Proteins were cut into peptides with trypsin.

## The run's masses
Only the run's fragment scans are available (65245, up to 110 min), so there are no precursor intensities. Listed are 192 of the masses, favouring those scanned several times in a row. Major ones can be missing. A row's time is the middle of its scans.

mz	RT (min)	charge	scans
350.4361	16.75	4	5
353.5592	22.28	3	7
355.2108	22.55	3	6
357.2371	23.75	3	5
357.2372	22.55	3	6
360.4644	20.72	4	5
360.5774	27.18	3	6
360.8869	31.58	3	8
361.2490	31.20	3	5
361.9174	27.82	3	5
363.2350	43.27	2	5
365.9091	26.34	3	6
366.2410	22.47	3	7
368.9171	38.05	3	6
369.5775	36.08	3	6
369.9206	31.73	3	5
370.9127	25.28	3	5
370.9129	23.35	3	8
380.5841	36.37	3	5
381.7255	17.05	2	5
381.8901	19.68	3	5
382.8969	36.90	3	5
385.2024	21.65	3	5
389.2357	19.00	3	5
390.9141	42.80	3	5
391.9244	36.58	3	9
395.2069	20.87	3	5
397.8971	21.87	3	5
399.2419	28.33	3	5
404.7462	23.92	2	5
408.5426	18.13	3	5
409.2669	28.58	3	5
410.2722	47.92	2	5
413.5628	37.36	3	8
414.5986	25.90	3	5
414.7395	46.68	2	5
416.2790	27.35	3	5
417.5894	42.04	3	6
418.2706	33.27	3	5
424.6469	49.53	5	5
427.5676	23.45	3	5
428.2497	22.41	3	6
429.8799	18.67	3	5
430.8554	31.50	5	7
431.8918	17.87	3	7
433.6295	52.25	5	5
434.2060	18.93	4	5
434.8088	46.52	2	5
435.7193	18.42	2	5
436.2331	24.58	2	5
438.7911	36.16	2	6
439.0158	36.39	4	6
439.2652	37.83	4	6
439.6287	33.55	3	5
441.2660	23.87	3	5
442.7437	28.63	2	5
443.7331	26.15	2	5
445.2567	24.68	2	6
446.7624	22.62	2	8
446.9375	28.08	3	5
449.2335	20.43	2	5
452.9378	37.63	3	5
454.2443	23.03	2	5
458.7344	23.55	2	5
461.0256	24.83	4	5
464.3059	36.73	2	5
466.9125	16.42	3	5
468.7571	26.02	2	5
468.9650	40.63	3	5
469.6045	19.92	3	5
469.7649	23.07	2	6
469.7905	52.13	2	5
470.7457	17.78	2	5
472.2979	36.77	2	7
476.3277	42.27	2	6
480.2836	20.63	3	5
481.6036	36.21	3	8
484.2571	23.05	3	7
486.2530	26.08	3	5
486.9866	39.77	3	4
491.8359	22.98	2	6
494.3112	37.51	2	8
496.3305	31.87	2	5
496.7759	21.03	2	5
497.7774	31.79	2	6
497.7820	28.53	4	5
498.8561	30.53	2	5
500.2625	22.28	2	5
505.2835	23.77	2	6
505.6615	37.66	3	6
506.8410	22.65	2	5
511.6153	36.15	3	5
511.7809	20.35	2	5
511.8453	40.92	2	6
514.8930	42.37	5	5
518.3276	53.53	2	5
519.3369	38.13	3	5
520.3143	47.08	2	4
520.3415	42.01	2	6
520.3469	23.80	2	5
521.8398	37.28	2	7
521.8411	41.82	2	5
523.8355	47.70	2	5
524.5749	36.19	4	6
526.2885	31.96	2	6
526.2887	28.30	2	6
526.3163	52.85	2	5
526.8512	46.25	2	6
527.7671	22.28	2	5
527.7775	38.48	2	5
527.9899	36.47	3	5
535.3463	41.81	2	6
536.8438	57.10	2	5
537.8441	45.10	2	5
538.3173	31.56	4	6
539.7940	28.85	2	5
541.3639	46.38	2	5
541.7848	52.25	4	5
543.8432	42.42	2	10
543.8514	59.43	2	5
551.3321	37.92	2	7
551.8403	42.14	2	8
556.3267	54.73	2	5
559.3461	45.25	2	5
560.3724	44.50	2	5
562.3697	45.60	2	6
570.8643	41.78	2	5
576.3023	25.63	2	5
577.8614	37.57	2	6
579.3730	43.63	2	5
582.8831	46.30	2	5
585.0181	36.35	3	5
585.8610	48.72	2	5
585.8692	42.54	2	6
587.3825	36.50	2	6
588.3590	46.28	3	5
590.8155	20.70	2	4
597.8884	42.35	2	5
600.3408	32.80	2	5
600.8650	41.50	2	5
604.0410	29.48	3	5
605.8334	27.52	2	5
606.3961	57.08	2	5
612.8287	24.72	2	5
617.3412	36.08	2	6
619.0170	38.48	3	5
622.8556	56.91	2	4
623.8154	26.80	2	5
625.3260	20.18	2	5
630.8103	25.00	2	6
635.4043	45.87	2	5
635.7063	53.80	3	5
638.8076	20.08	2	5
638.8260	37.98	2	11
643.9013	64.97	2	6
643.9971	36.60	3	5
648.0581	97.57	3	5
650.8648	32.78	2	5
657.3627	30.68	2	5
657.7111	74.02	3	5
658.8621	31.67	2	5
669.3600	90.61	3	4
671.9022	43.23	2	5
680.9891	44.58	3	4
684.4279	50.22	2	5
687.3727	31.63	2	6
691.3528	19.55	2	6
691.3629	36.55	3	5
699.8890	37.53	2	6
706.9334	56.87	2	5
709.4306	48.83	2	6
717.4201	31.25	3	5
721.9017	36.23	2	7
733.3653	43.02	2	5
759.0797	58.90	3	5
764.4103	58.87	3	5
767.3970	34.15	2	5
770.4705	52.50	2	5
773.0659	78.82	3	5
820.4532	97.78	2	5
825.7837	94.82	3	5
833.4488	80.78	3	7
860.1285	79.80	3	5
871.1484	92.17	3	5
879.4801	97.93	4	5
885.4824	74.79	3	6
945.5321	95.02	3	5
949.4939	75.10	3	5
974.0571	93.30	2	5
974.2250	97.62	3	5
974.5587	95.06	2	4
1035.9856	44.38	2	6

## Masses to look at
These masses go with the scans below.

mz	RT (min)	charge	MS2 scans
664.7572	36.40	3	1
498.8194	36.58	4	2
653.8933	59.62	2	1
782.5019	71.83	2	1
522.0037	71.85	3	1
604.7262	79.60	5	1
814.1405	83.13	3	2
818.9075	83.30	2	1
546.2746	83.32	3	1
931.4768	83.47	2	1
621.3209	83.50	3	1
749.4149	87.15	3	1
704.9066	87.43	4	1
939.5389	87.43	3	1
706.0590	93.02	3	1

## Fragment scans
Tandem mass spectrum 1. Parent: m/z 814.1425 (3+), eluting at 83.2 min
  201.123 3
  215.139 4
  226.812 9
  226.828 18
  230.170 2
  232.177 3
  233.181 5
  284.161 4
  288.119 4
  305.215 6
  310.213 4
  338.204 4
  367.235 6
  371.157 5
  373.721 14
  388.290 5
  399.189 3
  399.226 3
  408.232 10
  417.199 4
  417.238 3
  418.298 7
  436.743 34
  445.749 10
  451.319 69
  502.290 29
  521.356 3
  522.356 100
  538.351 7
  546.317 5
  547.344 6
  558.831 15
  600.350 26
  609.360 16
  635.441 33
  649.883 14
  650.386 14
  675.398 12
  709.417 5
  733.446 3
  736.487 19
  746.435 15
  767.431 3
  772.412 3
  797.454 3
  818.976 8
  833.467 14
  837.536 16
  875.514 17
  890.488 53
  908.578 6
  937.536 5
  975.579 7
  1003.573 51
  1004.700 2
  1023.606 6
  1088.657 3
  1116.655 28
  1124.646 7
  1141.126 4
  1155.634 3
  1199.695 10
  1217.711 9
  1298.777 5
Peak assignments:
451.32: y1
522.36: y2
635.44: y3
736.49: y4
837.54: y5
908.58: y6
1023.61: y7
1124.65: y8
418.30: b1
547.34: b2
675.40: b3
746.44: b4
833.47: b5
890.49: b6
1003.57: b7
1116.66: b8
1217.71: b9
1199.70: b9-H2O
975.58: a7
1088.66: a8
201.12: TV internal
215.14: IT internal
288.12: TDA internal
417.20: TVTD internal
305.22: tag ion
Sequences that fit:
  [+304.2071]-LEQASGLITVTDATTLAK[+304.2071]	99%

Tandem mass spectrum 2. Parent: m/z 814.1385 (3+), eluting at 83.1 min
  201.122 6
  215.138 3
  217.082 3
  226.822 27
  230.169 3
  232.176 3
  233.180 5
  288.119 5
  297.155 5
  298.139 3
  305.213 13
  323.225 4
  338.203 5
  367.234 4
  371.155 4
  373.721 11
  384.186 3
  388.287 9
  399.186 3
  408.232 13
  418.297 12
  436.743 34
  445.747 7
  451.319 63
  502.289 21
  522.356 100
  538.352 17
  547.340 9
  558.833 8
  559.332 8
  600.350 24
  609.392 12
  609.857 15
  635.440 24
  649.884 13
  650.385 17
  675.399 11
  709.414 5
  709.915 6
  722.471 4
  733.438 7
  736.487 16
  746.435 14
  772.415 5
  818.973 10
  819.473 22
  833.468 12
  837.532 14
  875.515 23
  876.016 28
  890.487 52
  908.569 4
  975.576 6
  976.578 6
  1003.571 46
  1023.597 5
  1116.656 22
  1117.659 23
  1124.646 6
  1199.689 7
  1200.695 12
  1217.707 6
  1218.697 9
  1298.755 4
Same precursor as scan 1 and at about the same time. The peaks in common include that scan's y1, y2, y3, y4, y5, y6, y7 and y8.
Peak assignments:
451.32: y1
522.36: y2
635.44: y3
736.49: y4
837.53: y5
908.57: y6
1023.60: y7
1124.65: y8
418.30: b1
547.34: b2
675.40: b3
746.44: b4
833.47: b5
890.49: b6
1003.57: b7
1116.66: b8
1217.71: b9
1199.69: b9-H2O
1298.76: b10-H2O
975.58: a7
201.12: TV internal
215.14: IT internal
217.08: TD internal
288.12: TDA internal
305.21: tag ion
976.58: a7 M+1
1117.66: b8 M+1
Sequences that fit:
  [+304.2071]-LEQASGLITVTDATTLAK[+304.2071]	90%

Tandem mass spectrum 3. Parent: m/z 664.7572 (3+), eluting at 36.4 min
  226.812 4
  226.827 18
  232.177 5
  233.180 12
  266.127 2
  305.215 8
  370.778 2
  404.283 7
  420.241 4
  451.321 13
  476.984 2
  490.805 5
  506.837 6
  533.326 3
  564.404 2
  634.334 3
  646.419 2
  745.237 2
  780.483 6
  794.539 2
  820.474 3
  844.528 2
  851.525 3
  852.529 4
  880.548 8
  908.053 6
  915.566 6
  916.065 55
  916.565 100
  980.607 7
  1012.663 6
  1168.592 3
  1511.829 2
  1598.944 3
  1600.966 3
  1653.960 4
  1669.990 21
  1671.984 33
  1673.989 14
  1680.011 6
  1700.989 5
Peak assignments:
451.32: y1
1012.66: y3
506.84: y3^2
794.54: b2
980.61: b4
490.81: b4^2
305.22: tag ion
Sequences that fit:
  [+304.2071]-GK[+304.2071]ADK[+304.2071]EK[+304.2071]	80%

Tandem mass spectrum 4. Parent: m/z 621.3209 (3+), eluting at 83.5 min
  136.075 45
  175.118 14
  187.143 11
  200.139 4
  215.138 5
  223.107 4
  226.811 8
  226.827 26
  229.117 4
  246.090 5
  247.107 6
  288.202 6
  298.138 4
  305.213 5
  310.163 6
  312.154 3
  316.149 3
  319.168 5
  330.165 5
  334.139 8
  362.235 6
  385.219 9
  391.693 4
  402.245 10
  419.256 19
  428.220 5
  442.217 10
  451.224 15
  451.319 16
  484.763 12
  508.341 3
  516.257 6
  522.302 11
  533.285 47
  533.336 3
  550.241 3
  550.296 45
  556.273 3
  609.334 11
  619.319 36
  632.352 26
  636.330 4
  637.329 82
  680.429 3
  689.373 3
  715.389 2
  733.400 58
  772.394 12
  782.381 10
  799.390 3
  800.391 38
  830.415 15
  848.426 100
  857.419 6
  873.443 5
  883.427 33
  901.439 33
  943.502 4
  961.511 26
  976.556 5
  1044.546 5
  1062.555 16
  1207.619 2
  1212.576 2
Peak assignments:
175.12: y1
288.20: y2
402.25: y3
533.29: y4
632.35: y5
733.40: y6
848.43: y7
961.51: y8
1062.56: y9
362.24: b1
419.26: b2
550.30: b3
637.33: b4
800.39: b5
901.44: b6
385.22: y3-NH3
516.26: y4-NH3
715.39: y6-H2O
830.42: y7-H2O
943.50: y8-H2O
1044.55: y9-H2O
1207.62: y10-H2O
619.32: b4-H2O
782.38: b5-H2O
883.43: b6-H2O
1212.58: b9-H2O
522.30: a3
609.33: a4
772.39: a5
873.44: a6
187.14: TI-CO internal
215.14: TI internal
229.12: ID internal
246.09: MN internal
298.14: DTV-H2O internal
312.15: TID-H2O internal
316.15: DTV internal
330.17: TID internal
136.08: immonium Y
305.21: tag ion
Sequences that fit:
  [+304.2071]-GGMSYTIDTVMNLR	99%

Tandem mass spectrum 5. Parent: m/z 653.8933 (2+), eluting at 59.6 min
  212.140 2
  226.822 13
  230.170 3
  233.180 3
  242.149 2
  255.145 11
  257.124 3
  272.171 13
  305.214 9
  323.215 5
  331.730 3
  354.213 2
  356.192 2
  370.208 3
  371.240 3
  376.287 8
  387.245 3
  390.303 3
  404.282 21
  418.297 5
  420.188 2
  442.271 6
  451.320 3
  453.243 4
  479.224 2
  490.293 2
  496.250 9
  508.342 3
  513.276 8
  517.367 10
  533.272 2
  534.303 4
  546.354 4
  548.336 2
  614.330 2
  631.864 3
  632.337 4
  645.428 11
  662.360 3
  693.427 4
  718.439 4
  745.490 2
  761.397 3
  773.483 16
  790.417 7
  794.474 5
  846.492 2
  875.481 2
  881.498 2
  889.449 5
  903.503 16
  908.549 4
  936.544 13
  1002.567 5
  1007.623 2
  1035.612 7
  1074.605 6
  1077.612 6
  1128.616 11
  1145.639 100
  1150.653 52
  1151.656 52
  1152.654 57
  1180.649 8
Peak assignments:
272.17: y2
371.24: y3
534.30: y4
662.36: y5
790.42: y6
903.50: y7
404.28: b1
517.37: b2
645.43: b3
773.48: b4
936.54: b5
1035.61: b6
255.15: y2-NH3
354.21: y3-NH3
376.29: a1
745.49: a4
908.55: a5
1007.62: a6
370.21: IQQ internal
420.19: QQY internal
533.27: IQQY internal
305.21: tag ion
Sequences that fit:
  [+304.2071]-VIQQYVPR	99%

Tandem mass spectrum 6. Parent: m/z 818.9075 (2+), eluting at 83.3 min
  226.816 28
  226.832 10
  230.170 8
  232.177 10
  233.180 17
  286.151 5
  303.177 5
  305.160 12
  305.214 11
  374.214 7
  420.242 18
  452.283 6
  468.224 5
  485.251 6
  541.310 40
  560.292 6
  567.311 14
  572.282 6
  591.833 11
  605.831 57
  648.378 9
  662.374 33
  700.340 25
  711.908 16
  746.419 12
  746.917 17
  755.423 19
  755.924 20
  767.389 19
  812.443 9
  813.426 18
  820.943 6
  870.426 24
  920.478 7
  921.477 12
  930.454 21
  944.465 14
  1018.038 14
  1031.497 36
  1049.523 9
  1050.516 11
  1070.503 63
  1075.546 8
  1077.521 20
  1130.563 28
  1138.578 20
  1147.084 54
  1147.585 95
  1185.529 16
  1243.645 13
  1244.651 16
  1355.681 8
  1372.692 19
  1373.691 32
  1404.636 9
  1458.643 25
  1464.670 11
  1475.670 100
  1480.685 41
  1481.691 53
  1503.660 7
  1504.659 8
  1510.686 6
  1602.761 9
Peak assignments:
303.18: y3
374.21: y4
560.29: y5
870.43: y7
1070.50: y9
1185.53: y10
452.28: b1
567.31: b2
767.39: b4
930.45: b5
1077.52: b6
286.15: y3-NH3
1049.52: a6
305.21: tag ion
Sequences that fit:
  [+304.2071]-FDAEYFWAGAR	99%
Probable co-eluting peptide: [+304.2071]-DK[+304.2071]NDEIVSMLGASYFR/3 at m/z 818.44, with y3 485.25, y4 572.28, y6 700.34, y7 813.43, y8 944.47, y9 1031.50, y10 1130.56, y11 1243.65, y12 1372.69

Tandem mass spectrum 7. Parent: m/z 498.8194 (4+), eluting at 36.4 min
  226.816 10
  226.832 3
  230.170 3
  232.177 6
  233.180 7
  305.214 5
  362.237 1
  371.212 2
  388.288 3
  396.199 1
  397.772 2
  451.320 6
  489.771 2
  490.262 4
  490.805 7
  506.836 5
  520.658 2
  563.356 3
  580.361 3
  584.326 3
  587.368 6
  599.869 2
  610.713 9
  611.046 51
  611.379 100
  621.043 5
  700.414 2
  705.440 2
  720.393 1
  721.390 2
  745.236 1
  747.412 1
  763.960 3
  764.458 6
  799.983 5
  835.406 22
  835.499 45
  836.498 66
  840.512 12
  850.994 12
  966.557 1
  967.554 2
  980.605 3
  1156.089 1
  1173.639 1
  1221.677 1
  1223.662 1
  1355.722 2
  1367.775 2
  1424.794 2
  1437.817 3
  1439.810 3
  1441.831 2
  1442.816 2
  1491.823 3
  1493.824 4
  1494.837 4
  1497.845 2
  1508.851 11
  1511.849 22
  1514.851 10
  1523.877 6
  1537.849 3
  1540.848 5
Peak assignments:
451.32: y1
580.36: y2
506.84: y3^2
599.87: y5^2
362.24: b1
397.77: b2^2
980.61: b4
490.81: b4^2
305.21: tag ion
Sequences that fit:
  [+304.2071]-GK[+304.2071]ADK[+304.2071]EK[+304.2071]	90%

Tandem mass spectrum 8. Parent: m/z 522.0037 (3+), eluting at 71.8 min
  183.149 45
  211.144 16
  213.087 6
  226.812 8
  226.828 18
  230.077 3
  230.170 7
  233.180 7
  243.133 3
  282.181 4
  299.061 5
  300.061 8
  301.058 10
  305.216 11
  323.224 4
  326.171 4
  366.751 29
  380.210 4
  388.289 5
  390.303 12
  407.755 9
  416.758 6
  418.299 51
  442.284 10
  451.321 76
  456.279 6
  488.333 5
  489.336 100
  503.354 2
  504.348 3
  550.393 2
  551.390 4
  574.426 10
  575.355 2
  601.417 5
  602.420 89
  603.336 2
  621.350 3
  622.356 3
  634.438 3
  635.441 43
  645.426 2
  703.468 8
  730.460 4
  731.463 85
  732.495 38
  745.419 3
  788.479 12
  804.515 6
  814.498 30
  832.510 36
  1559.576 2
Peak assignments:
451.32: y1
635.44: y3
732.50: y4
366.75: y4^2
418.30: b1
489.34: b2
602.42: b3
731.46: b4
832.51: b5
504.35: y2-H2O
814.50: b5-H2O
390.30: a1
574.43: a3
703.47: a4
804.52: a5
183.15: PI-CO internal
211.14: PI internal
243.13: IE internal
282.18: PIA internal
305.22: tag ion
Sequences that fit:
  [+304.2071]-IAIETPIAK[+304.2071]	99%

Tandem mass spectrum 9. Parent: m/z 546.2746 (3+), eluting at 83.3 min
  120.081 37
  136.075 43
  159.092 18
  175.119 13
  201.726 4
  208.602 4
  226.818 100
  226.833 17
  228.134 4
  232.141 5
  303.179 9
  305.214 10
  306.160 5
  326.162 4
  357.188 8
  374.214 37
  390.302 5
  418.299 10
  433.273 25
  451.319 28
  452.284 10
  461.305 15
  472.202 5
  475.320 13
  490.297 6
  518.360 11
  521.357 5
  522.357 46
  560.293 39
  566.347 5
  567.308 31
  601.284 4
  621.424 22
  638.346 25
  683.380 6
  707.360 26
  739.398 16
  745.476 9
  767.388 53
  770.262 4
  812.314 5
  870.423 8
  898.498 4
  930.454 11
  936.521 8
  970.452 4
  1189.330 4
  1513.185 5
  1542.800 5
The same neutral mass as scan 6, in a different charge state and at about the same time. The peaks in common include scan 6's b1, b2, b4, b5, y3, y4, y5 and y7.
Peak assignments:
175.12: y1
303.18: y3
374.21: y4
560.29: y5
707.36: y6
870.42: y7
452.28: b1
567.31: b2
638.35: b3
767.39: b4
930.45: b5
357.19: y4-NH3
739.40: a4
120.08: immonium F
136.08: immonium Y
159.09: immonium W
305.21: tag ion
Sequences that fit:
  [+304.2071]-FDAEYFWAGAR	99%

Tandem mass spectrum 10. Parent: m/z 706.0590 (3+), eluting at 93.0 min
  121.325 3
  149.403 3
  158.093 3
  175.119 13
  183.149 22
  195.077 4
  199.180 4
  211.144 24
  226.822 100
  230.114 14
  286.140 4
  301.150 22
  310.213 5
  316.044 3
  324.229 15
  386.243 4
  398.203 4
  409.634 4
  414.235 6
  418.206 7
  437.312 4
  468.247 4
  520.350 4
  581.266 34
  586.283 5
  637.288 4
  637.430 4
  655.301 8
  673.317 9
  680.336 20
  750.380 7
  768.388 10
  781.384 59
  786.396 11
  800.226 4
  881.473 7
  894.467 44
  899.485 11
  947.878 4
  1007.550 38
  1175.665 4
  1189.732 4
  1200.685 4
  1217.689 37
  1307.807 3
Peak assignments:
175.12: y1
418.21: y3
581.27: y4
680.34: y5
781.38: y6
894.47: y7
1007.55: y8
1217.69: y10
230.11: b2
301.15: b3
414.24: b4
586.28: b6
673.32: b7
786.40: b8
899.49: b9
158.09: y1-NH3
655.30: b7-H2O
768.39: b8-H2O
881.47: b9-H2O
386.24: a4
183.15: IP-CO internal
211.14: IP internal
286.14: LGD internal
324.23: IIP internal
437.31: IIPI internal
637.43: PIIITV internal
Sequences that fit:
  TQALGDSIIPIIITVYQDR	99%

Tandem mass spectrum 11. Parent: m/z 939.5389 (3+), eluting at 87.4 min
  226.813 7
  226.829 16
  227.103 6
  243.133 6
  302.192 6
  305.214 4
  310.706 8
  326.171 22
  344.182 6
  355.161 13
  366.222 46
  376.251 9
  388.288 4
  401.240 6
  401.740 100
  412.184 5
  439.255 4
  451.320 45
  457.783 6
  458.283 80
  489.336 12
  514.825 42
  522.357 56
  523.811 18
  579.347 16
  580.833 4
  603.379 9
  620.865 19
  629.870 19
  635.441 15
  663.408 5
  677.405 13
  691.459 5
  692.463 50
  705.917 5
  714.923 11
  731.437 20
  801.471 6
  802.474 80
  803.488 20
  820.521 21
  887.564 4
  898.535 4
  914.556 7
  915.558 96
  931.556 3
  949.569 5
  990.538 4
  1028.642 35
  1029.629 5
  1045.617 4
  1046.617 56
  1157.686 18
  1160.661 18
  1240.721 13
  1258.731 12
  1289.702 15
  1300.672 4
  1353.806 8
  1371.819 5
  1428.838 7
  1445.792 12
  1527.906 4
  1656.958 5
Peak assignments:
451.32: y1
522.36: y2
635.44: y3
692.46: y4
820.52: y5
949.57: y6
1046.62: y7
523.81: y7^2
1160.66: y8
580.83: y8^2
1289.70: y9
1445.79: y11
376.25: b1
489.34: b2
603.38: b3
731.44: b4
802.47: b5
915.56: b6
1028.64: b7
1157.69: b8
1258.73: b9
1371.82: b10
1428.84: b11
1527.91: b12
1656.96: b13
803.49: y5-NH3
931.56: y6-H2O
898.54: b6-NH3
1240.72: b9-H2O
1353.81: b10-H2O
887.56: a6
227.10: PE internal
243.13: IE internal
326.17: IET-H2O internal
344.18: IET internal
355.16: PEQ internal
412.18: PEQG internal
305.21: tag ion
Sequences that fit:
  [+304.2071]-ALNQAIIETLGVENPEQGLAK[+304.2071]	99%

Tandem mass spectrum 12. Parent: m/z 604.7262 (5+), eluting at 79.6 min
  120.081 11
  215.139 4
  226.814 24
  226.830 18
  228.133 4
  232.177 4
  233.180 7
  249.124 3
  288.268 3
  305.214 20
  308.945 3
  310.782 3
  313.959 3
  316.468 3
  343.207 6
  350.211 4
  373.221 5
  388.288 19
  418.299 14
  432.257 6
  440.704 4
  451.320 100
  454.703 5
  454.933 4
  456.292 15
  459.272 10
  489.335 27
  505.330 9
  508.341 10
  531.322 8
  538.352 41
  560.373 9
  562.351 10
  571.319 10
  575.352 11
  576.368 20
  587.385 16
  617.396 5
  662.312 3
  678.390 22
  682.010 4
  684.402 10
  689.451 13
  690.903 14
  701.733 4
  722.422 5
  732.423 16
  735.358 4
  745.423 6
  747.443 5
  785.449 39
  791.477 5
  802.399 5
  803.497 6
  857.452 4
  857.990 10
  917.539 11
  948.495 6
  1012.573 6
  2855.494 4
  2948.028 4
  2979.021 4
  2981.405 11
Peak assignments: none
Sequences that fit: not identified
Part of the spectrum fits: [+304.2071]-TVALNNITLDIPAR/3 at m/z 605.69, with y3 343.21, y4 456.29, b2 505.33, y5 571.32, b3 576.37, y6 684.40, b4 689.45, y7 785.45, b5 803.50, b6 917.54, y9 1012.57

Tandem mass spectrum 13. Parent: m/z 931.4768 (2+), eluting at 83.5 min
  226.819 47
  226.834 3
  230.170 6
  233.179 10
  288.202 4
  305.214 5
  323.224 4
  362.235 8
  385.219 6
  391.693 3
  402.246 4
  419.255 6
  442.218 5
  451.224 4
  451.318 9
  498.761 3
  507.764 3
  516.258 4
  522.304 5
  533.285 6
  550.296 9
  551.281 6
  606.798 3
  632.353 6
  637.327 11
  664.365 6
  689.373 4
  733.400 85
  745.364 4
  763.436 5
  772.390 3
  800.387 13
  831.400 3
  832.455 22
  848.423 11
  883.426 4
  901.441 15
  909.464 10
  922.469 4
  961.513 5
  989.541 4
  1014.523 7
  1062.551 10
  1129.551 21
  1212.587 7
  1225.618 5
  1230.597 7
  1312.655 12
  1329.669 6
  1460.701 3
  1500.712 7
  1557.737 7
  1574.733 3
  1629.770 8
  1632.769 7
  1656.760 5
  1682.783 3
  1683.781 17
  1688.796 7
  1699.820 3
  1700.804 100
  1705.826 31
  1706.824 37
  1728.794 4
Same neutral mass as scan 4, in a different charge state and at about the same time. The peaks in common include that scan's y2, y3, y4, y5, y6, y7, y8 and y9.
Peak assignments:
288.20: y2
402.25: y3
533.29: y4
632.35: y5
733.40: y6
848.42: y7
961.51: y8
1062.55: y9
1225.62: y10
1312.66: y11
1500.71: y13
362.24: b1
419.26: b2
550.30: b3
637.33: b4
800.39: b5
901.44: b6
1014.52: b7
1129.55: b8
1230.60: b9
1329.67: b10
1460.70: b11
1574.73: b12
385.22: y3-NH3
516.26: y4-NH3
831.40: y7-NH3
883.43: b6-H2O
1212.59: b9-H2O
1557.74: b12-NH3
522.30: a3
772.39: a5
922.47: precursor-H2O^2
305.21: tag ion
Sequences that fit:
  [+304.2071]-GGMSYTIDTVMNLR	99%

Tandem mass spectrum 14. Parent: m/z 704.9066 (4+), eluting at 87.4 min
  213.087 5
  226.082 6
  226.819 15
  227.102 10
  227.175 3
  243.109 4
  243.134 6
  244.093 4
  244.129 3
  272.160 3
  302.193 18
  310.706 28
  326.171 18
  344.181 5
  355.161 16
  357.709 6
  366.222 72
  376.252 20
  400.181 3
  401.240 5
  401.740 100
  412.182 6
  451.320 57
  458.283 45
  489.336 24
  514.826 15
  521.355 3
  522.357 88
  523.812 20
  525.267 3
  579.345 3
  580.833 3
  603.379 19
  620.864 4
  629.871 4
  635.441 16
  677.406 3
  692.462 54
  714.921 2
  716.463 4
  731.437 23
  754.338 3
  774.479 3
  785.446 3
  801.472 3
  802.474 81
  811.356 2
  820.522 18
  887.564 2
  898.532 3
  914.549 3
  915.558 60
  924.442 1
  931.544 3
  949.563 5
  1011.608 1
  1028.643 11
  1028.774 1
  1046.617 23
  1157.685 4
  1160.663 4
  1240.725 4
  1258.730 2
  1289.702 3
The same neutral mass as scan 11, at another charge and at about the same time. The peaks in common include that scan's y4, y5, y6, y7, y7^2, y8, y8^2 and y9.
Peak assignments:
451.32: y1
522.36: y2
635.44: y3
692.46: y4
820.52: y5
949.56: y6
1046.62: y7
523.81: y7^2
1160.66: y8
580.83: y8^2
1289.70: y9
376.25: b1
489.34: b2
603.38: b3
731.44: b4
802.47: b5
915.56: b6
1028.64: b7
1157.69: b8
1258.73: b9
785.45: b5-NH3
898.53: b6-NH3
1011.61: b7-NH3
1240.73: b9-H2O
774.48: a5
887.56: a6
226.08: EN-H2O internal
227.10: PE internal
227.18: II internal
243.11: NQ internal
243.13: IE internal
244.09: EN internal
272.16: TLG internal
326.17: IET-H2O internal
344.18: IET internal
355.16: PEQ internal
400.18: GVEN internal
412.18: PEQG internal
525.27: PEQGL internal
Sequences that fit:
  [+304.2071]-ALNQAIIETLGVENPEQGLAK[+304.2071]	99%

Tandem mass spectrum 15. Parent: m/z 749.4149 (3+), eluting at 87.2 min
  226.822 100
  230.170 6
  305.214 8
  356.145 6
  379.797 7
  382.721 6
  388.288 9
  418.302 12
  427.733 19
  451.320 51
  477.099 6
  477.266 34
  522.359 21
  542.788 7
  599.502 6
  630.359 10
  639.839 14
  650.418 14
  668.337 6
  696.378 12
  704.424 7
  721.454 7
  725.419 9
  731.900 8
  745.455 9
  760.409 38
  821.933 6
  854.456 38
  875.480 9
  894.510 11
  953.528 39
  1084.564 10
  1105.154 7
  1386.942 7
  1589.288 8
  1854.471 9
Peak assignments:
451.32: y1
522.36: y2
650.42: y3
721.45: y4
725.42: b4
854.46: b5
953.53: b6
1084.56: b7
704.42: y4-NH3
305.21: tag ion
Sequences that fit:
  [+304.2071]-SVSFEVMEQALAQAK[+304.2071]	99%

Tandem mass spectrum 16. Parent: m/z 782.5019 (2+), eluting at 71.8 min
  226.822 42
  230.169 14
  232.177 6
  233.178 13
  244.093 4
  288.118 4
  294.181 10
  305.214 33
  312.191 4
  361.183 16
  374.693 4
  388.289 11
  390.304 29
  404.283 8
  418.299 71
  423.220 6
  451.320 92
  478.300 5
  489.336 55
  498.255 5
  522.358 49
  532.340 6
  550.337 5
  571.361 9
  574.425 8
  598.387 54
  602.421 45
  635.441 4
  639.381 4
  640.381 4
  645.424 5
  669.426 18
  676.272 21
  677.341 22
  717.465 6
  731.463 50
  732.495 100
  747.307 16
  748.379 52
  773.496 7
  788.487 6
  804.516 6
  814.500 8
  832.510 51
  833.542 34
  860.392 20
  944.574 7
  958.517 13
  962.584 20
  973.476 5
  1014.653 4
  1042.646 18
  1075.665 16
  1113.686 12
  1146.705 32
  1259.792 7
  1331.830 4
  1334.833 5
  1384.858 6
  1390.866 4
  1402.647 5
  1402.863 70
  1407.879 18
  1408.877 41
Same neutral mass as scan 8, at another charge and at about the same time. Shared peaks include scan 8's b1, b2, b3, b4, b5, y1, y3 and y4.
Peak assignments:
451.32: y1
522.36: y2
635.44: y3
732.50: y4
833.54: y5
962.58: y6
1075.67: y7
1146.71: y8
418.30: b1
489.34: b2
602.42: b3
731.46: b4
832.51: b5
1042.65: b7
1113.69: b8
944.57: y6-H2O
814.50: b5-H2O
390.30: a1
574.43: a3
804.52: a5
1014.65: a7
773.50: precursor-H2O^2
294.18: TPI-H2O internal
312.19: TPI internal
305.21: tag ion
Sequences that fit:
  [+304.2071]-IAIETPIAK[+304.2071]	99%

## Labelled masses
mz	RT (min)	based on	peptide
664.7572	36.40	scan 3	[+304.2071]-GK[+304.2071]ADK[+304.2071]EK[+304.2071] (uncertain)
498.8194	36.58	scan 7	[+304.2071]-GK[+304.2071]ADK[+304.2071]EK[+304.2071]
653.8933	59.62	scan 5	[+304.2071]-VIQQYVPR
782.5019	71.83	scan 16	[+304.2071]-IAIETPIAK[+304.2071]
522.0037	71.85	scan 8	[+304.2071]-IAIETPIAK[+304.2071]
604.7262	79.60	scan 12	unknown
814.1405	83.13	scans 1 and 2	[+304.2071]-LEQASGLITVTDATTLAK[+304.2071]
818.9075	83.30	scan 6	[+304.2071]-FDAEYFWAGAR
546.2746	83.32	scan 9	[+304.2071]-FDAEYFWAGAR
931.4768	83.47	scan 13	[+304.2071]-GGMSYTIDTVMNLR
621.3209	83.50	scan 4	[+304.2071]-GGMSYTIDTVMNLR
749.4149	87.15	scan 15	[+304.2071]-SVSFEVMEQALAQAK[+304.2071]
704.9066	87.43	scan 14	[+304.2071]-ALNQAIIETLGVENPEQGLAK[+304.2071]
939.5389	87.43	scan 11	[+304.2071]-ALNQAIIETLGVENPEQGLAK[+304.2071]
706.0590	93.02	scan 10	TQALGDSIIPIIITVYQDR